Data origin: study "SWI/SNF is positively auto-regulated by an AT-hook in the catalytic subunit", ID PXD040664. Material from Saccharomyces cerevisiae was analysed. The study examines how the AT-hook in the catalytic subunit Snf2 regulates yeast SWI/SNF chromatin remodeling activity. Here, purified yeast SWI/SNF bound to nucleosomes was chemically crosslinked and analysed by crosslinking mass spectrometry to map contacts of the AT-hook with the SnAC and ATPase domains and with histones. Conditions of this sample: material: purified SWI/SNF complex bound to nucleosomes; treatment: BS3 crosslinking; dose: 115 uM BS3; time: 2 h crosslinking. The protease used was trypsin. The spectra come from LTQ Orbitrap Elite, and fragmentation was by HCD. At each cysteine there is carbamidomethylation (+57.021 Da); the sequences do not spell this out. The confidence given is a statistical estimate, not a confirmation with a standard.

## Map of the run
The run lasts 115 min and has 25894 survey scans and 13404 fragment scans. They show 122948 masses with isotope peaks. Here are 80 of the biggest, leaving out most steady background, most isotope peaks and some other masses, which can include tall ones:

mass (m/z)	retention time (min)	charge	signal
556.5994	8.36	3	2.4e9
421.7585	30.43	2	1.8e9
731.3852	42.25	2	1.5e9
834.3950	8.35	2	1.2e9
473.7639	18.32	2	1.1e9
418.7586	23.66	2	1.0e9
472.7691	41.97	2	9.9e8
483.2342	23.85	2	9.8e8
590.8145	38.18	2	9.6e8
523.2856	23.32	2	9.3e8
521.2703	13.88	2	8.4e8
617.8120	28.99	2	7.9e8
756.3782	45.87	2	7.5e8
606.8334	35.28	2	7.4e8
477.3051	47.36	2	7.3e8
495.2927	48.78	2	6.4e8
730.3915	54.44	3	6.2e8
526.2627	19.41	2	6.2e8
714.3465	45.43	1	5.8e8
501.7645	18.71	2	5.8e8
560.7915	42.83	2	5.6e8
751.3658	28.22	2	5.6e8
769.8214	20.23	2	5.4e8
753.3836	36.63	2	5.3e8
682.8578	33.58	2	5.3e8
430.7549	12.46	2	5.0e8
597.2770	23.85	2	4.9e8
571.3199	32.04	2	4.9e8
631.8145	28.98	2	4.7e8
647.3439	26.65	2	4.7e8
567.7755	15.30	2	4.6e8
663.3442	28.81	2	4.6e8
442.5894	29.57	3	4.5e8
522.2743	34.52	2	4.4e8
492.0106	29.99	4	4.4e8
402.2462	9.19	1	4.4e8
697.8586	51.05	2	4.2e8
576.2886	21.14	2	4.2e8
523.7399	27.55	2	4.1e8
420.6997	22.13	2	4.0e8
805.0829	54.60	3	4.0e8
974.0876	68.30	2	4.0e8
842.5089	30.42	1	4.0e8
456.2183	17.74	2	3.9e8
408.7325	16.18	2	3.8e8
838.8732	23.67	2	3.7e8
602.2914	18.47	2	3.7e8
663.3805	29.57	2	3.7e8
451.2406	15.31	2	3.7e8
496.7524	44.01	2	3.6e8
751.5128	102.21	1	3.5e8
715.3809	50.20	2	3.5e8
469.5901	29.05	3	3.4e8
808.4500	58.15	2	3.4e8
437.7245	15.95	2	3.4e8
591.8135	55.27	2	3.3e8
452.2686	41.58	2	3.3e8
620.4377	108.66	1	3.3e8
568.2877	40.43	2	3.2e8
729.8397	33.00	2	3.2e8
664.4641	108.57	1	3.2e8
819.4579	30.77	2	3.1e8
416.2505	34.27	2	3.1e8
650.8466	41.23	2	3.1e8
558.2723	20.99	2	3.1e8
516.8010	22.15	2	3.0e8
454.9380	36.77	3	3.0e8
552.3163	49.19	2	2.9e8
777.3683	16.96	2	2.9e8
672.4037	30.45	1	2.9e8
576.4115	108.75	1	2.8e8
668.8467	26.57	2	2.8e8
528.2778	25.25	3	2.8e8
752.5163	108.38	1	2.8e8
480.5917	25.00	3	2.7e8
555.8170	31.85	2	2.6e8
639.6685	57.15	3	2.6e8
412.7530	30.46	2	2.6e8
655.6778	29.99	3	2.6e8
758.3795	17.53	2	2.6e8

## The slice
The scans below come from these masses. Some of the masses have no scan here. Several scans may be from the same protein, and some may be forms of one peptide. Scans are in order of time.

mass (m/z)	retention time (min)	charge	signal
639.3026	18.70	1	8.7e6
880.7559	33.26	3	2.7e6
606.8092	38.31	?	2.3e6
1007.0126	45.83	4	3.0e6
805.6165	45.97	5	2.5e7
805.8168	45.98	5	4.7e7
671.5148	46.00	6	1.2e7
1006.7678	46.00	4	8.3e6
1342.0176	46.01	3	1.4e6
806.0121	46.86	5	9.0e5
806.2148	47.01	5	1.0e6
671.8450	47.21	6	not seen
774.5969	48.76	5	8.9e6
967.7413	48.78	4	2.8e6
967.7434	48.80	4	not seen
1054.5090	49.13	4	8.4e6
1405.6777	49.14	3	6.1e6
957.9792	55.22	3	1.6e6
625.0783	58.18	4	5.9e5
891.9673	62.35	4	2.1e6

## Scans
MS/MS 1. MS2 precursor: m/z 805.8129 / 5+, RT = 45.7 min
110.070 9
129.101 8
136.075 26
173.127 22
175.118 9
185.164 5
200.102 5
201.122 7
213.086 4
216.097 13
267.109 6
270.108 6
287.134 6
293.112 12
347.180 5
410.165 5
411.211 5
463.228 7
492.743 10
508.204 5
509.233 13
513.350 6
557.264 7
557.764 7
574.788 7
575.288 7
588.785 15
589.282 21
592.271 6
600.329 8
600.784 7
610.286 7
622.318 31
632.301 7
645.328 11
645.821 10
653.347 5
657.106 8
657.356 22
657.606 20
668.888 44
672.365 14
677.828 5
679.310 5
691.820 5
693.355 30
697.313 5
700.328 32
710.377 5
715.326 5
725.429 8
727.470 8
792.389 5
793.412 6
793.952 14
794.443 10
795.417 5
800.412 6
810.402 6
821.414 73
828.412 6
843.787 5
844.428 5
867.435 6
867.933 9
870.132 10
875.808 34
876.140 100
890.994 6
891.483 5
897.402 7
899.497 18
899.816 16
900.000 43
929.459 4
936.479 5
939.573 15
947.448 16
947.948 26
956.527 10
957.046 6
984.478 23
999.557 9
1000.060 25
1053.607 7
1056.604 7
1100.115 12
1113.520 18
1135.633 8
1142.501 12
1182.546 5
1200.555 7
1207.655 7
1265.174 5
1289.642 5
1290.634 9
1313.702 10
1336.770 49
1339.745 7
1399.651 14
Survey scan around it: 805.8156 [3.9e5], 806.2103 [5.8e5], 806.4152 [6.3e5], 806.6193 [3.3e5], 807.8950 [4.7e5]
ID: HEELLAQYESQAPDGSASISLPN(deam)HIPSVNPSNKPIKR
P(correct): 95%
Source protein: SWI/SNF global transcription activator complex subunit SWP82 (SWP82, P43554)
Peak labels:
y1 +R	175.12
y4 +PIK	513.35
y8	939.57
y9 +N	1053.61
y12 +PSV	1336.77
y12(2+)	668.89
y13(2+) +I	725.43
y14(2+) +H	793.95
y16(2+) +PN(deam)	900.00
y16(3+)	600.33
y18(2+) +SL	1000.06
y19(2+) +I	1056.60
y20(2+) +S	1100.12
y21(2+) +A	1135.63
y23(2+) +GS	1207.66
y24(2+) +D	1265.17
y24(3+)	843.79
y25(2+) +P	1313.70
y25(3+)	876.14
y26(3+) +A	899.82
b2 +HE	267.11
b4 +EL	509.23
b5 +L	622.32
b6 +A	693.36
b6(2+)	347.18
b7 +Q	821.41
b7(2+)	411.21
b8 +Y	984.48
b8(2+)	492.74
b9 +E	1113.52
b9(2+)	557.26
b10 +S	1200.56
b10(2+)	600.78
b12 +QA	1399.65
b12(2+)	700.33
y16-H2O(2+)	890.99
y16-NH3(2+)	891.48
b10-H2O	1182.55
b10-NH3(2+)	592.27
b12-NH3(2+)	691.82
SI-CO internal	173.13
AQ internal	200.10
SI internal	201.12
PD internal	213.09
SQ internal	216.10
PDG internal	270.11
SQA internal	287.13
YE internal	293.11
LPN(deam)H internal	463.23
QYES internal	508.20
Imm-H	110.07
Imm-Y	136.08
b9(2+) iso1	557.76

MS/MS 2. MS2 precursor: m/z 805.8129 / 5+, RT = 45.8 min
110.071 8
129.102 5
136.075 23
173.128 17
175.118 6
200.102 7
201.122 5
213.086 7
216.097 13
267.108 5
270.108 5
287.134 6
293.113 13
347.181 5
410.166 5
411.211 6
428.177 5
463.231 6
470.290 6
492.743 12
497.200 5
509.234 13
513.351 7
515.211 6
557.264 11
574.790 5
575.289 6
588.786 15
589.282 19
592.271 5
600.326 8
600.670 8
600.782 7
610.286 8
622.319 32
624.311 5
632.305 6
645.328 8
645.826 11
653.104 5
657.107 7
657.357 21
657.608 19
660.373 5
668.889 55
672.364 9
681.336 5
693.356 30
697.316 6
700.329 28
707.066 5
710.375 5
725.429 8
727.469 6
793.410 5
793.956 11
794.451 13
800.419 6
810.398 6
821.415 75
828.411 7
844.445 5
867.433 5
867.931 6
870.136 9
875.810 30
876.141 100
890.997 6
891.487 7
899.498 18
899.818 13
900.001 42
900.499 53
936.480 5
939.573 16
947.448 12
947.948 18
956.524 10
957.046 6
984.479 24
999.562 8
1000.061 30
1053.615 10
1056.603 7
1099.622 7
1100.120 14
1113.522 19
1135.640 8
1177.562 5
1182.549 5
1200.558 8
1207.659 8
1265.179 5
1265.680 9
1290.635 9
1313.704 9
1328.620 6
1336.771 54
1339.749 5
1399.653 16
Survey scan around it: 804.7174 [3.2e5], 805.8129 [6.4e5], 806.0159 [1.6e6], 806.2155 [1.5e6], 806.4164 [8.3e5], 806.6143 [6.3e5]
Same precursor as scan 1 and at about the same time. Recurring here: scan 1's y19(2+), y20(2+), y21(2+), y23(2+), y24(2+), y25(2+), y25(3+) and y26(3+).
ID: HEELLAQYESQAPDGSASISLPN(deam)HIPSVNPSNKPIKR
P(correct): 90%
Source protein: SWI/SNF global transcription activator complex subunit SWP82 (SWP82, P43554)
Peak labels:
y1 +R	175.12
y4 +PIK	513.35
y8	939.57
y8(2+)	470.29
y9 +N	1053.62
y12 +PSV	1336.77
y12(2+)	668.89
y13(2+) +I	725.43
y14(2+) +H	793.96
y16(2+) +PN(deam)	900.00
y18(2+) +SL	1000.06
y19(2+) +I	1056.60
y20(2+) +S	1100.12
y21(2+) +A	1135.64
y23(2+) +GS	1207.66
y24(2+) +D	1265.18
y25(2+) +P	1313.70
y25(3+)	876.14
y26(3+) +A	899.82
b2 +HE	267.11
b4 +EL	509.23
b5 +L	622.32
b6 +A	693.36
b6(2+)	347.18
b7 +Q	821.42
b7(2+)	411.21
b8 +Y	984.48
b8(2+)	492.74
b9 +E	1113.52
b9(2+)	557.26
b10 +S	1200.56
b10(2+)	600.78
b11 +Q	1328.62
b12 +A	1399.65
b12(2+)	700.33
y12-NH3(2+)	660.37
y16-H2O(2+)	891.00
y16-NH3(2+)	891.49
b10-H2O	1182.55
b10-NH3(2+)	592.27
SI-CO internal	173.13
AQ internal	200.10
SI internal	201.12
PD internal	213.09
SQ internal	216.10
PDG internal	270.11
SQA internal	287.13
YE internal	293.11
PDGSA internal	428.18
LPN(deam)H internal	463.23
PDGSAS internal	515.21
Imm-H	110.07
Imm-Y	136.08
y14(2+) iso1	794.45
y16(2+) iso1	900.50
y24(2+) iso1	1265.68

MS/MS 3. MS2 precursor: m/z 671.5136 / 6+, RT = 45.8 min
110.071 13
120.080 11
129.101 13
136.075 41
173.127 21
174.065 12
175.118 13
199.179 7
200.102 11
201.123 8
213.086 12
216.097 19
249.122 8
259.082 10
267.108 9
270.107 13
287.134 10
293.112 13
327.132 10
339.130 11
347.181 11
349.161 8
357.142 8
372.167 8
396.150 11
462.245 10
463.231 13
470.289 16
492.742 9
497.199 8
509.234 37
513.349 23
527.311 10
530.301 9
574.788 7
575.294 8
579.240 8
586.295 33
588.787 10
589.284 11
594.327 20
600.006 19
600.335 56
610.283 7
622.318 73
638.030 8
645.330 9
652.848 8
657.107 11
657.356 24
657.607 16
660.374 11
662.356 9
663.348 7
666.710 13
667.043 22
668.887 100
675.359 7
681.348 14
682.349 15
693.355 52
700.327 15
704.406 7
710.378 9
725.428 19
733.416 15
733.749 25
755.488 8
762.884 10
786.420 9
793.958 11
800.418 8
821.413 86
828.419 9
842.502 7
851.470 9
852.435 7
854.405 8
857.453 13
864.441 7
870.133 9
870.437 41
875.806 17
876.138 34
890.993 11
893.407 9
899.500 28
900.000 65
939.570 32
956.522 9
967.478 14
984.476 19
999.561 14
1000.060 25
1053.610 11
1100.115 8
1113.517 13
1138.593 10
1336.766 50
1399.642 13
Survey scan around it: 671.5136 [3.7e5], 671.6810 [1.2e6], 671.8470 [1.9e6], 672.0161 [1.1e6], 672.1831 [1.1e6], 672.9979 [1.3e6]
Relative to scan 1, the neutral mass is about 0.99 Da lighter. Recurring here: that scan's y1, y4, y8, y9, y12, y12(2+), y13(2+) and y14(2+). Moved by the same mass, divided by the ion's charge: scan 1's y16(2+) to 899.50, y16(3+) to 600.01, y18(2+) to 999.56, y25(3+) to 875.81.
ID: HEELLAQYESQAPDGSASISLPNHIPSVNPSNKPIKR
P(correct): 99%
Source protein: SWI/SNF global transcription activator complex subunit SWP82 (SWP82, P43554)
Peak labels:
y1 +R	175.12
y4 +PIK	513.35
y6 +NK	755.49
y8 +PS	939.57
y8(2+)	470.29
y9 +N	1053.61
y9(2+)	527.31
y12 +PSV	1336.77
y12(2+)	668.89
y13(2+) +I	725.43
y14(2+) +H	793.96
y16(2+) +PN	899.50
y16(3+)	600.01
y18(2+) +SL	999.56
y18(3+)	666.71
y19(3+) +I	704.41
y20(3+) +S	733.42
y25(3+)	875.81
b2 +HE	267.11
b3 +E	396.15
b4 +L	509.23
b5 +L	622.32
b6 +A	693.36
b6(2+)	347.18
b7 +Q	821.41
b8 +Y	984.48
b8(2+)	492.74
b9 +E	1113.52
b12 +SQA	1399.64
b12(2+)	700.33
y12-NH3(2+)	660.37
y16-NH3(2+)	890.99
a5	594.33
SI-CO internal	173.13
AQ internal	200.10
SI internal	201.12
PD internal	213.09
SQ internal	216.10
PDG internal	270.11
SQA internal	287.13
YE internal	293.11
PNH internal	349.16
PDGS internal	357.14
LPNH internal	462.25
Imm-H	110.07
Imm-Y	136.08
y18(3+) iso1	667.04
y20(3+) iso1	733.75
y25(3+) iso1	876.14
y18(2+) iso1	1000.06

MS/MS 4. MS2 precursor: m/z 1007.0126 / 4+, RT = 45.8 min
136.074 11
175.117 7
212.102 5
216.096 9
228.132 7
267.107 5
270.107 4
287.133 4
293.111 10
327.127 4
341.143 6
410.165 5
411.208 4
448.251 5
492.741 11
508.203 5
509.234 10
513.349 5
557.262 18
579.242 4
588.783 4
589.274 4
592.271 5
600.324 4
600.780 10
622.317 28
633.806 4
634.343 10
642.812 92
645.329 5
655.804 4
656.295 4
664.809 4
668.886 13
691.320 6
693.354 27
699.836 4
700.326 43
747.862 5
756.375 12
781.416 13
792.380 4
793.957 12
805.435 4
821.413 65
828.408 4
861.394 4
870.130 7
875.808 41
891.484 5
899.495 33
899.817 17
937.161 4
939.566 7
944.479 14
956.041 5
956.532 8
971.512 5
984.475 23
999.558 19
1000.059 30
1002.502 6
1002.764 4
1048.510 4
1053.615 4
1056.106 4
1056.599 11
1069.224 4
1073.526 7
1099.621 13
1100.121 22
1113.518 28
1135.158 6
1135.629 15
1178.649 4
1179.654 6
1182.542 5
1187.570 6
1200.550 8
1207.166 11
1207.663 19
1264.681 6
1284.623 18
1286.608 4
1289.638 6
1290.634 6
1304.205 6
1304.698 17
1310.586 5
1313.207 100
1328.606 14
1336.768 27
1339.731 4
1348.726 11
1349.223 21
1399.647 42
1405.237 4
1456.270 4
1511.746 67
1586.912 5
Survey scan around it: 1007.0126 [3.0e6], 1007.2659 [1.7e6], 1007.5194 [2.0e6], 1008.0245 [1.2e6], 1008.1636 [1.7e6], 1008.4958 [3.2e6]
ID: HEELLAQYESQAPDGSASISLPNHIPSVNPSNKPIKR as its M+1 isotope
P(correct): 99%
Source protein: SWI/SNF global transcription activator complex subunit SWP82 (SWP82, P43554)
Peak labels:
y1 +R	175.12
y4 +PIK	513.35
y8	939.57
y9 +N	1053.62
y12 +PSV	1336.77
y12(2+)	668.89
y14 +HI	1586.91
y14(2+)	793.96
y17(2+) +LPN	956.04
y18(2+) +S	999.56
y19(2+) +I	1056.11
y20(2+) +S	1099.62
y22(2+) +SA	1178.65
y23(2+) +G	1207.17
y24(2+) +D	1264.68
y25(2+) +P	1313.21
y25(3+)	875.81
y26(2+) +A	1348.73
y28(2+) +SQ	1456.27
b2 +HE	267.11
b4 +EL	509.23
b5 +L	622.32
b6 +A	693.35
b7 +Q	821.41
b7(2+)	411.21
b8 +Y	984.48
b8(2+)	492.74
b9 +E	1113.52
b9(2+)	557.26
b10 +S	1200.55
b10(2+)	600.78
b11 +Q	1328.61
b11(2+)	664.81
b12 +A	1399.65
b12(2+)	700.33
y25-H2O(2+)	1304.21
y25-NH3(2+)	1304.70
y26-H2O(2+)	1339.73
b10-H2O	1182.54
b10-NH3(2+)	592.27
b11-H2O	1310.59
b11-H2O(2+)	655.80
b11-NH3(2+)	656.30
b12-H2O(2+)	691.32
parent-NH3(4+)	1002.50
PN internal	212.10
SQ internal	216.10
PDG internal	270.11
SQA internal	287.13
YE internal	293.11
APDG internal	341.14
QYES internal	508.20
Imm-Y	136.07
y18(2+) iso1	1000.06
y19(2+) iso1	1056.60
y20(2+) iso1	1100.12
y23(2+) iso1	1207.66
y26(2+) iso1	1349.22

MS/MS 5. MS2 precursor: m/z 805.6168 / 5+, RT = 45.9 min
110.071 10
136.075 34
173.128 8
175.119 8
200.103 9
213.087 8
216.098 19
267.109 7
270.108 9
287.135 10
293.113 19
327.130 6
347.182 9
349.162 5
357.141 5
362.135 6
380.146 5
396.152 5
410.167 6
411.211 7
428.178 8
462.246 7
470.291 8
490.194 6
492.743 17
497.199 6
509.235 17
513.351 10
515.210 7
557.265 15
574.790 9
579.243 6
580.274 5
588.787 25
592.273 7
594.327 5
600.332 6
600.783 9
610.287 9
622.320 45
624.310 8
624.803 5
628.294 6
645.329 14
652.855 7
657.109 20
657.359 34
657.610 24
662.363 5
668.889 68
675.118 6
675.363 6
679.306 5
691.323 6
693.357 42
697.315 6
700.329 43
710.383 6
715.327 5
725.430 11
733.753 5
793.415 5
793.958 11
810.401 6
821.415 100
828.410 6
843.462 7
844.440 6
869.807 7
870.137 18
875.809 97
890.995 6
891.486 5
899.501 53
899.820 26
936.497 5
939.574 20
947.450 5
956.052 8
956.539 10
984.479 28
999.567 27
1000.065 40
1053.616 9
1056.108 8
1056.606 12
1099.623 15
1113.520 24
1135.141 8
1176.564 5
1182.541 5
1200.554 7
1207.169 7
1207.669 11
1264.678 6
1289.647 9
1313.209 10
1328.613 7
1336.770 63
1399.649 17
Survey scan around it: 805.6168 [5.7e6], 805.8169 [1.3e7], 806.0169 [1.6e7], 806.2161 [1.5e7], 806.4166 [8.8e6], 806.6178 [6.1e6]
Same neutral mass as scan 3, at another charge and at about the same time. Shared peaks include scan 3's y9, y12, y12(2+), y13(2+), y14(2+), y16(2+), y18(2+) and y25(3+).
ID: HEELLAQYESQAPDGSASISLPNHIPSVNPSNKPIKR
P(correct): 99%
Source protein: SWI/SNF global transcription activator complex subunit SWP82 (SWP82, P43554)
Peak labels:
y1 +R	175.12
y4 +PIK	513.35
y8	939.57
y8(2+)	470.29
y9 +N	1053.62
y12 +PSV	1336.77
y12(2+)	668.89
y13(2+) +I	725.43
y14(2+) +H	793.96
y16(2+) +PN	899.50
y17(2+) +L	956.05
y18(2+) +S	999.57
y19(2+) +I	1056.11
y20(2+) +S	1099.62
y21(2+) +A	1135.14
y23(2+) +GS	1207.17
y24(2+) +D	1264.68
y24(3+)	843.46
y25(2+) +P	1313.21
y25(3+)	875.81
b2 +HE	267.11
b3 +E	396.15
b4 +L	509.24
b5 +L	622.32
b6 +A	693.36
b6(2+)	347.18
b7 +Q	821.42
b7(2+)	411.21
b8 +Y	984.48
b8(2+)	492.74
b9 +E	1113.52
b9(2+)	557.27
b10 +S	1200.55
b10(2+)	600.78
b11 +Q	1328.61
b12 +A	1399.65
b12(2+)	700.33
y16-NH3(2+)	891.00
b10-H2O	1182.54
b10-NH3(2+)	592.27
b12-H2O(2+)	691.32
a5	594.33
a7	793.42
AQ internal	200.10
PD internal	213.09
SQ internal	216.10
PDG internal	270.11
SQA internal	287.14
YE internal	293.11
PNH internal	349.16
PDGS internal	357.14
YES-H2O internal	362.14
YES internal	380.15
PDGSA internal	428.18
LPNH internal	462.25
PDGSAS internal	515.21
Imm-H	110.07
Imm-Y	136.08
y18(2+) iso1	1000.07
y19(2+) iso1	1056.61
y23(2+) iso1	1207.67

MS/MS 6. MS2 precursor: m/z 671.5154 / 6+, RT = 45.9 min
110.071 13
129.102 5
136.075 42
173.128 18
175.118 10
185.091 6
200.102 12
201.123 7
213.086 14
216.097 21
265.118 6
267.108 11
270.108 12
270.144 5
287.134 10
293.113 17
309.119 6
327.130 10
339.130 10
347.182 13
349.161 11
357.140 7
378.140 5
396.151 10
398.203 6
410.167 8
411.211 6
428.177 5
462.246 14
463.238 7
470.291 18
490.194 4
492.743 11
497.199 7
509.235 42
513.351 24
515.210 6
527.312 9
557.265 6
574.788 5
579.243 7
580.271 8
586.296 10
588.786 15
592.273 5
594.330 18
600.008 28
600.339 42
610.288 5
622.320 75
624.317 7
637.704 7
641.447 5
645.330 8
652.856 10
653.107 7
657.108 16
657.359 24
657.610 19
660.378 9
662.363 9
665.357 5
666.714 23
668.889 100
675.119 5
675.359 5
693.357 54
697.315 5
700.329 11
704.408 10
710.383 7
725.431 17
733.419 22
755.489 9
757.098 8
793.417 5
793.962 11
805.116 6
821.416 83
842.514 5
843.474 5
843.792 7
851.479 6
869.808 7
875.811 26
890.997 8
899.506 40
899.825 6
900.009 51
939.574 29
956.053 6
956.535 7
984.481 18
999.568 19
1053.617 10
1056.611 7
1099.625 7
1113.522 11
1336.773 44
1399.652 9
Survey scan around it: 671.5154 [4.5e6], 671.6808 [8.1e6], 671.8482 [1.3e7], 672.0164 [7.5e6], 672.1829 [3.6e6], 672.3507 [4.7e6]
The same neutral mass as scan 5, at another charge and at about the same time. Shared peaks include scan 5's y12(2+), y13(2+), y14(2+), y16(2+), y17(2+), y18(2+), y20(2+) and y25(3+).
ID: HEELLAQYESQAPDGSASISLPNHIPSVNPSNKPIKR
P(correct): 99%
Source protein: SWI/SNF global transcription activator complex subunit SWP82 (SWP82, P43554)
Peak labels:
y1 +R	175.12
y4 +PIK	513.35
y5 +K	641.45
y6 +N	755.49
y7 +S	842.51
y8 +P	939.57
y8(2+)	470.29
y9 +N	1053.62
y9(2+)	527.31
y12 +PSV	1336.77
y12(2+)	668.89
y13(2+) +I	725.43
y14(2+) +H	793.96
y16(2+) +PN	899.51
y16(3+)	600.01
y17(2+) +L	956.05
y17(3+)	637.70
y18(2+) +S	999.57
y18(3+)	666.71
y19(3+) +I	704.41
y20(2+) +S	1099.63
y20(3+)	733.42
y21(3+) +A	757.10
y23(3+) +GS	805.12
y25(3+) +PD	875.81
b2 +HE	267.11
b3 +E	396.15
b4 +L	509.24
b5 +L	622.32
b6 +A	693.36
b6(2+)	347.18
b7 +Q	821.42
b7(2+)	411.21
b8 +Y	984.48
b8(2+)	492.74
b9 +E	1113.52
b9(2+)	557.27
b12 +SQA	1399.65
b12(2+)	700.33
y12-NH3(2+)	660.38
y16-NH3(2+)	891.00
b3-H2O	378.14
b10-NH3(2+)	592.27
a5	594.33
a7	793.42
SI-CO internal	173.13
PS internal	185.09
AQ internal	200.10
SI internal	201.12
PD internal	213.09
SQ internal	216.10
YE-CO internal	265.12
PDG internal	270.11
SQA internal	287.13
YE internal	293.11
PNH internal	349.16
PDGS internal	357.14
PSVN internal	398.20
PDGSA internal	428.18
LPNH internal	462.25
PDGSAS internal	515.21
Imm-H	110.07
Imm-Y	136.08
y16(3+) iso1	600.34
y16(2+) iso1	900.01

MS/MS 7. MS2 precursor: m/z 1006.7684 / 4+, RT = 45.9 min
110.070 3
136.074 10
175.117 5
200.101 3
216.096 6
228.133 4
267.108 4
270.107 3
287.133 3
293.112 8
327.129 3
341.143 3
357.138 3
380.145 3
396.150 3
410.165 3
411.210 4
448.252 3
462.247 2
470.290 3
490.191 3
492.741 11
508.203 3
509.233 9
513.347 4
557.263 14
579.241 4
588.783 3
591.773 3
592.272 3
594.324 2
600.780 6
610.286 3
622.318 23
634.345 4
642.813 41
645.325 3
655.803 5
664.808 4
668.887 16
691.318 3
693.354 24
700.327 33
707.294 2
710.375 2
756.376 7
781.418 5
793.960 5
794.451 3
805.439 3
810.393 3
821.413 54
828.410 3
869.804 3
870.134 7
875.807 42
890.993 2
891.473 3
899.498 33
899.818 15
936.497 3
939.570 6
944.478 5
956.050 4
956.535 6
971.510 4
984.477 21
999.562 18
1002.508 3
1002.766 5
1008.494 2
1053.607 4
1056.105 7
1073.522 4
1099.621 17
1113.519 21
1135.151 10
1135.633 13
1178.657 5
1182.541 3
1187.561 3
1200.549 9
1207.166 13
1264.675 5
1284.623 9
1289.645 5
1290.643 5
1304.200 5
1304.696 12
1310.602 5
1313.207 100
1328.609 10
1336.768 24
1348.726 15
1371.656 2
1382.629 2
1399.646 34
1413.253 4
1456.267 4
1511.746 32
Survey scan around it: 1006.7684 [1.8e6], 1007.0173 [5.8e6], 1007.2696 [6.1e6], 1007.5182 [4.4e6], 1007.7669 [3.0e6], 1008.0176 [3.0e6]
The same neutral mass as scan 5, in a different charge state and at about the same time. Recurring here: that scan's y17(2+), y18(2+), y19(2+), y20(2+), y23(2+), y24(2+), y25(2+) and y25(3+).
ID: HEELLAQYESQAPDGSASISLPNHIPSVNPSNKPIKR
P(correct): 99%
Source protein: SWI/SNF global transcription activator complex subunit SWP82 (SWP82, P43554)
Peak labels:
y1 +R	175.12
y4 +PIK	513.35
y8	939.57
y8(2+)	470.29
y9 +N	1053.61
y12 +PSV	1336.77
y12(2+)	668.89
y14(2+) +HI	793.96
y16(2+) +PN	899.50
y17(2+) +L	956.05
y18(2+) +S	999.56
y19(2+) +I	1056.11
y20(2+) +S	1099.62
y22(2+) +SA	1178.66
y23(2+) +G	1207.17
y24(2+) +D	1264.68
y25(2+) +P	1313.21
y25(3+)	875.81
y26(2+) +A	1348.73
y28(2+) +SQ	1456.27
b2 +HE	267.11
b3 +E	396.15
b4 +L	509.23
b5 +L	622.32
b6 +A	693.35
b7 +Q	821.41
b7(2+)	411.21
b8 +Y	984.48
b8(2+)	492.74
b9 +E	1113.52
b9(2+)	557.26
b10 +S	1200.55
b10(2+)	600.78
b11 +Q	1328.61
b11(2+)	664.81
b12 +A	1399.65
b12(2+)	700.33
y16-NH3(2+)	890.99
y25-H2O(2+)	1304.20
y25-NH3(2+)	1304.70
b10-H2O	1182.54
b10-H2O(2+)	591.77
b11-H2O	1310.60
b11-H2O(2+)	655.80
b12-NH3	1382.63
b12-H2O(2+)	691.32
a5	594.32
a12	1371.66
parent-NH3(4+)	1002.51
AQ internal	200.10
SQ internal	216.10
PDG internal	270.11
SQA internal	287.13
YE internal	293.11
APDG internal	341.14
PDGS internal	357.14
YES internal	380.15
LPNH internal	462.25
QYES internal	508.20
Imm-H	110.07
Imm-Y	136.07
b10-H2O(2+) iso1	592.27
parent-NH3(4+) iso1	1002.77

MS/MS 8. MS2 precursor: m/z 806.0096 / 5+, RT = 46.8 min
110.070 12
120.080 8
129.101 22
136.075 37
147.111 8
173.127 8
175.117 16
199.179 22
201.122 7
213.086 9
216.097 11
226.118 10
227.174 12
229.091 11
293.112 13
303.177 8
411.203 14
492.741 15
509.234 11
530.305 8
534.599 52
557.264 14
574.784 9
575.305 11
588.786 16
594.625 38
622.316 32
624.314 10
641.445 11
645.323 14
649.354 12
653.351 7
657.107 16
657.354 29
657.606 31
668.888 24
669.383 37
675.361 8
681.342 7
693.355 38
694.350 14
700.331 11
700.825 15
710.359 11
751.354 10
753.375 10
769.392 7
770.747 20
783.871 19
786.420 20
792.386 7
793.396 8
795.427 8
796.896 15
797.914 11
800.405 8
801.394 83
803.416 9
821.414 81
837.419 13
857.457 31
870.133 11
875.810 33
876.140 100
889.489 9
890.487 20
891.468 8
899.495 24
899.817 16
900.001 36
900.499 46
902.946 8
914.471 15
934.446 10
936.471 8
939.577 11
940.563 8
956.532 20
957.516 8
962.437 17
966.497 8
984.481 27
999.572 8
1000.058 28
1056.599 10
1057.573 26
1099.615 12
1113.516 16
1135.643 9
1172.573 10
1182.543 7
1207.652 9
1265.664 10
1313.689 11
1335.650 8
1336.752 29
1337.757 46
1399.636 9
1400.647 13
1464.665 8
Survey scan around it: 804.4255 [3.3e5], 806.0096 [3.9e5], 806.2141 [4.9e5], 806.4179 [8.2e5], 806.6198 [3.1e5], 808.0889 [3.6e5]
ID: HEELLAQYESQAPDGSASISLPNHIPSVN(deam)PSNKPIKR as its M+1 isotope
P(correct): 45%
Lower-ranked matches: HEELLAQYESQ(deam)APDGSASISLPNHIPSVNPSN(deam)KPIKR (25%); HEELLAQYESQ(deam)APDGSASISLPNHIPSVN(deam)PSNKPIKR (15%); something unlisted (15%)
Source protein: SWI/SNF global transcription activator complex subunit SWP82 (SWP82, P43554)
Peak labels (best match):
y1 +R	175.12
y5	641.45
y8 +PSN	939.58
y12	1337.76
y12(2+)	669.38
y16(2+)	900.00
y17(2+) +L	956.53
y18(2+) +S	1000.06
y19(2+) +I	1056.60
y21(2+) +AS	1135.64
y23(2+) +GS	1207.65
y25(2+) +PD	1313.69
y25(3+)	876.14
y26(3+) +A	899.82
b4	509.23
b5 +L	622.32
b6 +A	693.36
b7 +Q	821.41
b8 +Y	984.48
b8(2+)	492.74
b9 +E	1113.52
b9(2+)	557.26
b12 +SQA	1399.64
b12(2+)	700.33
b7-H2O	803.42
b10-H2O	1182.54
b25-H2O(2+)	1335.65
GSA internal	216.10
Imm-H	110.07
Imm-Y	136.08
y16(2+) iso1	900.50
b12 iso1	1400.65

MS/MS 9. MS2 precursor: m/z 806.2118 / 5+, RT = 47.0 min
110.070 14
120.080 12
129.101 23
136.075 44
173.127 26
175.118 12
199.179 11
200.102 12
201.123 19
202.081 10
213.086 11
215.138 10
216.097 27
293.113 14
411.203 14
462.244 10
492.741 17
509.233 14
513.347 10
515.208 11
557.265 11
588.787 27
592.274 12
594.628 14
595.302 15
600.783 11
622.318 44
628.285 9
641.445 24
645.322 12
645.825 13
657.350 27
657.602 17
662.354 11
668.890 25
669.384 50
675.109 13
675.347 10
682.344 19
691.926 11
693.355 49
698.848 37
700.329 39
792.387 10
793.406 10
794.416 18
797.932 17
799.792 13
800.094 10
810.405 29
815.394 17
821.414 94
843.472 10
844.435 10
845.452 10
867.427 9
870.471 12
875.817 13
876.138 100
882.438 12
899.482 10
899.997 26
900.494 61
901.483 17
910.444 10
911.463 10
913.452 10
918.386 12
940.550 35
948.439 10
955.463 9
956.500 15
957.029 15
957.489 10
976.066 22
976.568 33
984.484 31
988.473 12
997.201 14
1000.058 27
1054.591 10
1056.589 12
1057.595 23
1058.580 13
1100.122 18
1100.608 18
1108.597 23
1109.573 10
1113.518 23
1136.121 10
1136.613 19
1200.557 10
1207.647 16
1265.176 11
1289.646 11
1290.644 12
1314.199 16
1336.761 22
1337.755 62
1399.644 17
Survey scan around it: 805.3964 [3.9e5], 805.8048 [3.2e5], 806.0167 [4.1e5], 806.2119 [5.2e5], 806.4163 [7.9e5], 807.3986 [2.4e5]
ID: HEELLAQYESQAPDGSASISLPNHIPSVNPSN(deam)KPIKR as its M+2 isotope
P(correct): 90%
Source protein: SWI/SNF global transcription activator complex subunit SWP82 (SWP82, P43554)
Peak labels:
y1 +R	175.12
y4 +PIK	513.35
y5 +K	641.45
y8 +PSN(deam)	940.55
y9 +N	1054.59
y12 +PSV	1337.76
y12(2+)	669.38
y16(2+)	900.00
y18(2+) +SL	1000.06
y19(2+) +I	1056.59
y20(2+) +S	1100.12
y23(2+) +GSA	1207.65
y24(2+) +D	1265.18
y25(3+) +P	876.14
b4	509.23
b5 +L	622.32
b6 +A	693.36
b7 +Q	821.41
b8 +Y	984.48
b8(2+)	492.74
b9 +E	1113.52
b9(2+)	557.27
b10 +S	1200.56
b10(2+)	600.78
b12 +QA	1399.64
b12(2+)	700.33
b6-H2O	675.35
b10-NH3(2+)	592.27
b18-H2O(2+)	948.44
SI-CO internal	173.13
AQ internal	200.10
SI internal	201.12
PD internal	213.09
SQ internal	216.10
YE internal	293.11
LPNH internal	462.24
PDGSAS internal	515.21
Imm-H	110.07
Imm-Y	136.08
y16(2+) iso1	900.49

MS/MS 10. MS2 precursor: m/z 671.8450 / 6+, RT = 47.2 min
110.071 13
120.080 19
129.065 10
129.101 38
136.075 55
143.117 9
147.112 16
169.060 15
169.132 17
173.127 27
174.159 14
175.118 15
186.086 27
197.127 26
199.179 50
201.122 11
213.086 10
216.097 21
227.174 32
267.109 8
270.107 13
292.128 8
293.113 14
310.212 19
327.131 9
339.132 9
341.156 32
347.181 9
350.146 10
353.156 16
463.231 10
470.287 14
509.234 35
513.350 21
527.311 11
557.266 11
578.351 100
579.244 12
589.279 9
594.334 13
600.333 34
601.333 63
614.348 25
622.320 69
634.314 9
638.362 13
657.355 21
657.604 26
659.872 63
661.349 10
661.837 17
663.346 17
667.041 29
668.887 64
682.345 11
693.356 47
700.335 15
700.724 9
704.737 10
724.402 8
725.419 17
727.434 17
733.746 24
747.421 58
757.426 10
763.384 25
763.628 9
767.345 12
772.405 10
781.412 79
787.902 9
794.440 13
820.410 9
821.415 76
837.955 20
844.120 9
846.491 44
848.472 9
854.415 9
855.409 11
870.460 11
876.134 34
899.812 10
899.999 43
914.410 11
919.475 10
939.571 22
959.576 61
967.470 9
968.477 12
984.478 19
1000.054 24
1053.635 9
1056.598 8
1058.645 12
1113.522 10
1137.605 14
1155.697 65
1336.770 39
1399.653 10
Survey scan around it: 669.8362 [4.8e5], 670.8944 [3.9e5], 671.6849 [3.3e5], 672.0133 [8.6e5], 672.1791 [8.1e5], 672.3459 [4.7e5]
ID: HEELLAQYESQAPDGSASISLPN(deam)HIPSVNPSNKPIKR as its M+1 isotope
P(correct): 85%
Lower-ranked matches: something unlisted (15%)
Source protein: SWI/SNF global transcription activator complex subunit SWP82 (SWP82, P43554)
Peak labels:
y1 +R	175.12
y4 +PIK	513.35
y8	939.57
y8(2+)	470.29
y9(2+) +N	527.31
y12 +PSV	1336.77
y12(2+)	668.89
y16(2+)	900.00
y16(3+)	600.33
y18(2+) +SL	1000.05
y18(3+)	667.04
y19(2+) +I	1056.60
y19(3+)	704.74
y20(3+) +S	733.75
y21(3+) +A	757.43
y25(3+)	876.13
y26(3+) +A	899.81
b2 +HE	267.11
b4 +EL	509.23
b5 +L	622.32
b6 +A	693.36
b6(2+)	347.18
b7 +Q	821.42
b8 +Y	984.48
b9 +E	1113.52
b9(2+)	557.27
b12 +SQA	1399.65
b12(2+)	700.34
GSA internal	216.10
PDG internal	270.11
PN(deam)H internal	350.15
LPN(deam)H internal	463.23
Imm-H	110.07
Imm-Y	136.08

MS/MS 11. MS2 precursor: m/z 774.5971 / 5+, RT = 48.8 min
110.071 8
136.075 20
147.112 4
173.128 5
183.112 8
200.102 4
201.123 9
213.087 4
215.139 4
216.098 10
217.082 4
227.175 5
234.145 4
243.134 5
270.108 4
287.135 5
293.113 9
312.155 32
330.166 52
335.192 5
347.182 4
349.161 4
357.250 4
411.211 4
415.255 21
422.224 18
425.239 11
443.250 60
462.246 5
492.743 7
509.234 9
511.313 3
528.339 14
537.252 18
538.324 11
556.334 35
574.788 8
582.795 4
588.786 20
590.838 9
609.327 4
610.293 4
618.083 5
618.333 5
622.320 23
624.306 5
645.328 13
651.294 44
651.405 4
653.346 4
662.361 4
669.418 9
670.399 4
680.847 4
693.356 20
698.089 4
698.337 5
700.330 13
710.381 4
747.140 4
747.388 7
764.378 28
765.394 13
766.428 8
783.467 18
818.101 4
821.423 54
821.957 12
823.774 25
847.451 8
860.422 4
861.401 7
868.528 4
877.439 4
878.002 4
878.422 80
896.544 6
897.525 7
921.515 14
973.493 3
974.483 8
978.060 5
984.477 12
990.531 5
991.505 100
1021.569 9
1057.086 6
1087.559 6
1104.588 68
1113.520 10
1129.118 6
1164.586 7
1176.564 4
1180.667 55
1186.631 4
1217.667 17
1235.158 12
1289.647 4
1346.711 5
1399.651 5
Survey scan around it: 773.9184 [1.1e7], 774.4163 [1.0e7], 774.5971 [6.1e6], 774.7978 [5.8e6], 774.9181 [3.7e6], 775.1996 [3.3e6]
ID: HEELLAQYESQAPDGSASISLPNHIPSVNPSNKPIK as its M+1 isotope
P(correct): 99%
Source protein: SWI/SNF global transcription activator complex subunit SWP82 (SWP82, P43554)
Peak labels:
y1 +K	147.11
y3 +PI	357.25
y7	783.47
y11	1180.67
y11(2+)	590.84
y16(2+)	878.00
y17(2+) +S	921.52
y18(2+) +I	978.06
y19(2+) +S	1021.57
y20(2+) +A	1057.09
y22(2+) +GS	1129.12
y23(2+) +D	1186.63
y24(2+) +P	1235.16
y24(3+)	823.77
y25(3+) +A	847.45
b4	509.23
b5 +L	622.32
b6 +A	693.36
b6(2+)	347.18
b7(2+) +Q	411.21
b8 +Y	984.48
b8(2+)	492.74
b9 +E	1113.52
b12 +SQA	1399.65
b12(2+)	700.33
GSA internal	216.10
PDG internal	270.11
SQA internal	287.14
PNH internal	349.16
LPNH internal	462.25
Imm-H	110.07
Imm-Y	136.08

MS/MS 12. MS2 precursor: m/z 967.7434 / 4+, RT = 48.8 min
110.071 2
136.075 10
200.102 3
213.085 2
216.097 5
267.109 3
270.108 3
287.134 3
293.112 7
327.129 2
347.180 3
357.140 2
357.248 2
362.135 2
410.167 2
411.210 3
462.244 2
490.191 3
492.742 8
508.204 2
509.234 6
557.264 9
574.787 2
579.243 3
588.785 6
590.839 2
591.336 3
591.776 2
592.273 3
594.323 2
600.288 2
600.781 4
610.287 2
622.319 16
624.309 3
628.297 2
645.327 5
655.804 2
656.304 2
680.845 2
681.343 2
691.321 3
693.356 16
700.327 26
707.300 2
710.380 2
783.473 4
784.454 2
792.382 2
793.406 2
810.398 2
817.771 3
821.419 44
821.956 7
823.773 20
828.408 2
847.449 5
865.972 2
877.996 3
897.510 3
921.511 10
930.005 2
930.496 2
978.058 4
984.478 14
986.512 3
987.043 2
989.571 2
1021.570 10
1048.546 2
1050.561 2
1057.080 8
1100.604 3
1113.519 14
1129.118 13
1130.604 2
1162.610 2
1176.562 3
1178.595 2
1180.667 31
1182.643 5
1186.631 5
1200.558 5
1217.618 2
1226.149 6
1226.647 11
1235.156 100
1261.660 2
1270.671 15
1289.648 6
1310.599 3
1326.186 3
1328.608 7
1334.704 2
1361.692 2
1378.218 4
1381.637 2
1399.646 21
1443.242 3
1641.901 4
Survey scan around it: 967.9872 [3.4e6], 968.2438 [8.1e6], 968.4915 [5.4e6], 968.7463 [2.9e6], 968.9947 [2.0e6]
Against scan 3, the neutral mass is about 156.09 Da lighter. Shared peaks include that scan's b6, b6(2+), b7, b8, b8(2+), b9, b12 and b12(2+). Shifted by that mass, divided by the ion's charge: that scan's y4 to 357.25 (y3 here), y8 to 783.47 (y7 here), y9 to 897.51 (y8 here), y12 to 1180.67 (y11 here), y12(2+) to 590.84 (y11(2+) here).
ID: HEELLAQYESQAPDGSASISLPNHIPSVNPSNKPIK
P(correct): 99%
Source protein: SWI/SNF global transcription activator complex subunit SWP82 (SWP82, P43554)
Peak labels:
y3 +PIK	357.25
y7	783.47
y8 +N	897.51
y11 +PSV	1180.67
y11(2+)	590.84
y15	1641.90
y16(2+) +L	878.00
y17(2+) +S	921.51
y18(2+) +I	978.06
y19(2+) +S	1021.57
y20(2+) +A	1057.08
y21(2+) +S	1100.60
y22(2+) +G	1129.12
y23(2+) +D	1186.63
y24(2+) +P	1235.16
y24(3+)	823.77
y25(2+) +A	1270.67
y25(3+)	847.45
y26(2+) +Q	1334.70
y27(2+) +S	1378.22
b2 +HE	267.11
b4 +EL	509.23
b5 +L	622.32
b6 +A	693.36
b6(2+)	347.18
b7 +Q	821.42
b7(2+)	411.21
b8 +Y	984.48
b8(2+)	492.74
b9 +E	1113.52
b9(2+)	557.26
b10 +S	1200.56
b10(2+)	600.78
b11 +Q	1328.61
b12 +A	1399.65
b12(2+)	700.33
y24-H2O(2+)	1226.15
y24-NH3(2+)	1226.65
y25-H2O(2+)	1261.66
y26-NH3(2+)	1326.19
b10-H2O(2+)	591.78
b11-H2O	1310.60
b11-H2O(2+)	655.80
b12-H2O	1381.64
b12-H2O(2+)	691.32
a5	594.32
AQ internal	200.10
PD internal	213.09
SQ internal	216.10
PDG internal	270.11
SQA internal	287.13
YE internal	293.11
PDGS internal	357.14
LPNH internal	462.24
QYES internal	508.20
Imm-H	110.07
Imm-Y	136.08
y11(2+) iso1	591.34
b10-H2O(2+) iso1	592.27
b11-H2O(2+) iso1	656.30

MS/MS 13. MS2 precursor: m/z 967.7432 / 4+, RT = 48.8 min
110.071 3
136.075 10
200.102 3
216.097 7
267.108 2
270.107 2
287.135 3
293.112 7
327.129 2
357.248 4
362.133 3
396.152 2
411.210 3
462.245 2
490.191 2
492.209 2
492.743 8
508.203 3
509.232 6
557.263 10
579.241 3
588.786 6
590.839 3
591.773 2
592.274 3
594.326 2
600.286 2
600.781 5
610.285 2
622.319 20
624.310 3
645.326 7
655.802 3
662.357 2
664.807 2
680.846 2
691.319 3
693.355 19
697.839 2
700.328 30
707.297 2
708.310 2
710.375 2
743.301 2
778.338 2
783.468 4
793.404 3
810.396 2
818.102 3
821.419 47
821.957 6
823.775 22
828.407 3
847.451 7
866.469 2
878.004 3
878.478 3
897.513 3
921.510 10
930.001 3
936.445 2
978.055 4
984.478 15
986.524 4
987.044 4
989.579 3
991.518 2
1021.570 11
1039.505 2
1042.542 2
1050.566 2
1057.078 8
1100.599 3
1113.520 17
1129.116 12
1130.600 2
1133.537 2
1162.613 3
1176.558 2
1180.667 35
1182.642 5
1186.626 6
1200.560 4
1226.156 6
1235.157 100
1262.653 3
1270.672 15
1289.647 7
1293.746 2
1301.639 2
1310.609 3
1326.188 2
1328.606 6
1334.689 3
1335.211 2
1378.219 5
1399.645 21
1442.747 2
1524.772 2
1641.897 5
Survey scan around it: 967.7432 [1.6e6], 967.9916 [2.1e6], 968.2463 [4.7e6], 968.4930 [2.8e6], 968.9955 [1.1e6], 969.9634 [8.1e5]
The same precursor as scan 12 and at about the same time. Shared peaks include that scan's y22(2+), y23(2+), y24(2+), y24(3+), y25(2+), y25(3+), y26(2+) and y27(2+).
ID: HEELLAQYESQAPDGSASISLPNHIPSVNPSNKPIK
P(correct): 99%
Source protein: SWI/SNF global transcription activator complex subunit SWP82 (SWP82, P43554)
Peak labels:
y3 +PIK	357.25
y7	783.47
y8 +N	897.51
y11 +PSV	1180.67
y11(2+)	590.84
y12 +I	1293.75
y15 +PNH	1641.90
y16(2+) +L	878.00
y17(2+) +S	921.51
y18(2+) +I	978.06
y19(2+) +S	1021.57
y20(2+) +A	1057.08
y21(2+) +S	1100.60
y22(2+) +G	1129.12
y23(2+) +D	1186.63
y24(2+) +P	1235.16
y24(3+)	823.78
y25(2+) +A	1270.67
y25(3+)	847.45
y26(2+) +Q	1334.69
y27(2+) +S	1378.22
y28(2+) +E	1442.75
b2 +HE	267.11
b3 +E	396.15
b4 +L	509.23
b5 +L	622.32
b6 +A	693.36
b7 +Q	821.42
b7(2+)	411.21
b8 +Y	984.48
b8(2+)	492.74
b9 +E	1113.52
b9(2+)	557.26
b10 +S	1200.56
b10(2+)	600.78
b11 +Q	1328.61
b11(2+)	664.81
b12 +A	1399.65
b12(2+)	700.33
y24-H2O(2+)	1226.16
y26-NH3(2+)	1326.19
b10-H2O(2+)	591.77
b11-H2O	1310.61
b11-H2O(2+)	655.80
b12-H2O(2+)	691.32
a5	594.33
AQ internal	200.10
SQ internal	216.10
PDG internal	270.11
SQA internal	287.14
YE internal	293.11
LPNH internal	462.25
AQYE internal	492.21
QYES internal	508.20
Imm-H	110.07
Imm-Y	136.08

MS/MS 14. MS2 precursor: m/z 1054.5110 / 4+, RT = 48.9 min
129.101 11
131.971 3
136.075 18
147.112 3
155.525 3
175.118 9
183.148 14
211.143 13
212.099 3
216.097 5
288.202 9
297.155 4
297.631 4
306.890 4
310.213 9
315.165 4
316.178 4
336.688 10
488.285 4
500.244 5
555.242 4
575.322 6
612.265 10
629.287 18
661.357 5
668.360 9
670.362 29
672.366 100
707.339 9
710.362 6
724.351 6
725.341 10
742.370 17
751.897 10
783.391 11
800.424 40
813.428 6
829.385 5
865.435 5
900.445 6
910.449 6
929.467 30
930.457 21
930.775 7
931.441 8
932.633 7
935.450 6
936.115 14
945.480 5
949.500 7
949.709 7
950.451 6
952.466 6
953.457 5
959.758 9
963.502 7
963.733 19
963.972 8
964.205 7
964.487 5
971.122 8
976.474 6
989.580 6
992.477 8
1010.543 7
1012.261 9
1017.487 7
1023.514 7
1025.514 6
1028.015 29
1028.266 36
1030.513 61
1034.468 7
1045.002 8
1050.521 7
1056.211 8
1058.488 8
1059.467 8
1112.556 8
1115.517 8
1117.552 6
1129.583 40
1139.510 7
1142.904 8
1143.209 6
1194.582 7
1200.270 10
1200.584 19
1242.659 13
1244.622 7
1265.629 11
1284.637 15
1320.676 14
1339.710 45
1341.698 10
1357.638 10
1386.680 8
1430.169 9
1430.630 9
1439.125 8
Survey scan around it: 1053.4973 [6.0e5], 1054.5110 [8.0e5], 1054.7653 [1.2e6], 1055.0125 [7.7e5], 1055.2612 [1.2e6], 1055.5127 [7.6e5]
ID: ISNANEISANTNNTCTISTSKFESQYPIVTEQPSAEIR
P(correct): 90%
Source protein: SWI/SNF global transcription activator complex subunit SWP82 (SWP82, P43554)
Peak labels:
y1 +R	175.12
y2 +I	288.20
y4 +AE	488.29
y5 +S	575.32
y6 +P	672.37
y6(2+)	336.69
y7 +Q	800.42
y8 +E	929.47
y9 +T	1030.51
y10 +V	1129.58
y11 +I	1242.66
y12 +P	1339.71
y12(2+)	670.36
y13(2+) +Y	751.90
b3 +ISN	315.17
b5 +AN	500.24
b6 +E	629.29
b7 +I	742.37
b9 +SA	900.45
b11 +NT	1115.52
y7-NH3	783.39
y10-NH3	1112.56
y12-H2O(2+)	661.36
b3-H2O	297.16
b6-NH3	612.27
b7-H2O	724.35
b7-NH3	725.34
PI-CO internal	183.15
PI internal	211.14
NT internal	216.10
PIV internal	310.21
PIVTEQ internal	668.36
Imm-Y	136.08

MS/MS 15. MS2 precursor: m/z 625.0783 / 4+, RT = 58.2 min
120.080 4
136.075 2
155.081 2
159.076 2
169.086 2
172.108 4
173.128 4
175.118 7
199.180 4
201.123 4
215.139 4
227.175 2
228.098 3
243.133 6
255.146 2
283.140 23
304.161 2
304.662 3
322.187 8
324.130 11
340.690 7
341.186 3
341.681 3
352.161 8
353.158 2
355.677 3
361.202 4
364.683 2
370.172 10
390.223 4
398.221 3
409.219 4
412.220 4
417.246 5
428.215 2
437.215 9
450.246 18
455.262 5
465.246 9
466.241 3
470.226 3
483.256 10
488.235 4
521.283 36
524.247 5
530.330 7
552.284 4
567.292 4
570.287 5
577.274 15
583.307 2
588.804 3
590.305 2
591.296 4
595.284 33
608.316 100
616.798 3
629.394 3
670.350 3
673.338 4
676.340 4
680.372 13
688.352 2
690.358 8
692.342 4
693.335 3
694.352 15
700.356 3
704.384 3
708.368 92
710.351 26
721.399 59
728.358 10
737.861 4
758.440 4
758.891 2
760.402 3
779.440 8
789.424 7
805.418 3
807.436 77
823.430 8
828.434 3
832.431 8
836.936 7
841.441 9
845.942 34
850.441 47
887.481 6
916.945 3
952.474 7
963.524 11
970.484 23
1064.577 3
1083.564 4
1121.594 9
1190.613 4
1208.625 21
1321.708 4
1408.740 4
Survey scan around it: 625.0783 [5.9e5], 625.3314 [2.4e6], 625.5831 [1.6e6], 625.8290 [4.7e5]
ID: GEHISAIVPGQSISGTLELSAQFR
P(correct): 99%
Source protein: SWI/SNF global transcription activator complex subunit SWP82 (SWP82, P43554)
Peak labels:
y1 +R	175.12
y2 +F	322.19
y3 +Q	450.25
y4 +A	521.28
y5 +S	608.32
y5(2+)	304.66
y6 +L	721.40
y6(2+)	361.20
y7 +E	850.44
y8 +L	963.52
y9 +T	1064.58
y10 +G	1121.59
y11 +S	1208.63
y12 +I	1321.71
y13 +S	1408.74
y16(2+) +PGQ	845.94
b3 +GEH	324.13
b4 +I	437.22
b5 +S	524.25
b6 +A	595.28
b7 +I	708.37
b8 +V	807.44
b12(2+)	588.80
y5-H2O	590.31
y7-H2O	832.43
y11-H2O	1190.61
y16-H2O(2+)	836.94
b6-H2O	577.27
b7-H2O	690.36
b8-H2O	789.42
b16-H2O(2+)	758.89
a2	159.08
a4	409.22
a6	567.29
a7	680.37
a8	779.44
PG internal	155.08
IS-CO internal	173.13
IS internal	201.12
TL internal	215.14
LE internal	243.13
PGQ internal	283.14
PGQS internal	370.17
PGQSI internal	483.26
PGQSIS internal	570.29
Imm-F	120.08

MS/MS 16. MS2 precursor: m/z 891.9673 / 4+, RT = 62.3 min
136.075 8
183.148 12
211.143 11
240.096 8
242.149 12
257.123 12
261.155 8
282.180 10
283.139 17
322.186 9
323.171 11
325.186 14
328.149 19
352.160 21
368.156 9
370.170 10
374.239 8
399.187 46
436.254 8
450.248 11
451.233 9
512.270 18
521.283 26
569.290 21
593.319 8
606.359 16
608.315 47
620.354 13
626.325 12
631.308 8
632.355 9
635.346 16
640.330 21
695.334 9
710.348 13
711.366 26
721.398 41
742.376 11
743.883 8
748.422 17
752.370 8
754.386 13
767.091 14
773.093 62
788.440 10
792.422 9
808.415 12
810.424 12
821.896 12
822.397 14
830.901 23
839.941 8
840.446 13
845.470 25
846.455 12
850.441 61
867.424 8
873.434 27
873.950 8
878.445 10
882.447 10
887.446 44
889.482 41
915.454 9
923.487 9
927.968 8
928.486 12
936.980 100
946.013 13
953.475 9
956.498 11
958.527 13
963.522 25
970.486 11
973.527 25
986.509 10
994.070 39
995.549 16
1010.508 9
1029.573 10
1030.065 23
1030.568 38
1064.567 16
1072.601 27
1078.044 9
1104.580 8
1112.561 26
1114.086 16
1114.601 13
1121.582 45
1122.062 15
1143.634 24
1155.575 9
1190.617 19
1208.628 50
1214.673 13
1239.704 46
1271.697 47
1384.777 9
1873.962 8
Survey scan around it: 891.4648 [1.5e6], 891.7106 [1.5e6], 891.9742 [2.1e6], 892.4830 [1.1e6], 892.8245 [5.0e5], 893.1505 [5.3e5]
ID: EAYIENFAKGEHISAIVPGQSISGTLELSAQFR as its M+2 isotope
P(correct): 98%
Source protein: SWI/SNF global transcription activator complex subunit SWP82 (SWP82, P43554)
Peak labels:
y2 +FR	322.19
y3 +Q	450.25
y4 +A	521.28
y5 +S	608.32
y6 +L	721.40
y7 +E	850.44
y8 +L	963.52
y9 +T	1064.57
y10 +G	1121.58
y11 +S	1208.63
y28(3+)	986.51
b12(2+)	695.33
b15(2+) +ISA	830.90
b16(2+) +I	887.45
b17(2+) +V	936.98
b20(2+) +PGQ	1078.04
b25(3+)	867.42
y10-NH3	1104.58
y11-H2O	1190.62
b15-H2O(2+)	821.90
b15-NH3(2+)	822.40
b16-H2O(2+)	878.45
b17-H2O(2+)	927.97
b21-H2O(2+)	1112.56
PGQ internal	283.14
PGQS internal	370.17
Imm-Y	136.08

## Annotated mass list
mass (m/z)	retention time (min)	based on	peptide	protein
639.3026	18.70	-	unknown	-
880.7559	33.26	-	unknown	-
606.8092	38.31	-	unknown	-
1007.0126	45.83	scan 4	HEELLAQYESQAPDGSASISLPNHIPSVNPSNKPIKR as its M+1 isotope	SWP82
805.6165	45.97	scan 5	HEELLAQYESQAPDGSASISLPNHIPSVNPSNKPIKR	SWP82
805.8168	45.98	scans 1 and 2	HEELLAQYESQAPDGSASISLPN(deam)HIPSVNPSNKPIKR	SWP82
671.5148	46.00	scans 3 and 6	HEELLAQYESQAPDGSASISLPNHIPSVNPSNKPIKR	SWP82
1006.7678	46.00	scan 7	HEELLAQYESQAPDGSASISLPNHIPSVNPSNKPIKR	SWP82
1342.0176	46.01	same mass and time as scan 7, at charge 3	HEELLAQYESQAPDGSASISLPNHIPSVNPSNKPIKR	SWP82
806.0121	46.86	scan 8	HEELLAQYESQAPDGSASISLPNHIPSVN(deam)PSNKPIKR as its M+1 isotope (modification uncertain)	SWP82
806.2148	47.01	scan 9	HEELLAQYESQAPDGSASISLPNHIPSVNPSN(deam)KPIKR as its M+2 isotope	SWP82
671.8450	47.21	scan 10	HEELLAQYESQAPDGSASISLPN(deam)HIPSVNPSNKPIKR as its M+1 isotope	SWP82
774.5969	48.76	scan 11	HEELLAQYESQAPDGSASISLPNHIPSVNPSNKPIK as its M+1 isotope	SWP82
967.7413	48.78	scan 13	HEELLAQYESQAPDGSASISLPNHIPSVNPSNKPIK	SWP82
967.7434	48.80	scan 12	HEELLAQYESQAPDGSASISLPNHIPSVNPSNKPIK	SWP82
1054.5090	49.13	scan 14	ISNANEISANTNNTCTISTSKFESQYPIVTEQPSAEIR	SWP82
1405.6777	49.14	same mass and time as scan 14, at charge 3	ISNANEISANTNNTCTISTSKFESQYPIVTEQPSAEIR	SWP82
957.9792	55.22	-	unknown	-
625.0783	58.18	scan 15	GEHISAIVPGQSISGTLELSAQFR	SWP82
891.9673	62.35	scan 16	EAYIENFAKGEHISAIVPGQSISGTLELSAQFR as its M+2 isotope	SWP82

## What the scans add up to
- Scans 1, 2, 3, 4, 5, 6, 7, 8, 9, 10, 11, 12, 13, 14, 15 and 16: 5 peptides of SWI/SNF global transcription activator complex subunit SWP82 (SWP82, P43554). These scans cover residues 249-319 and 345-381 of its 623 residues.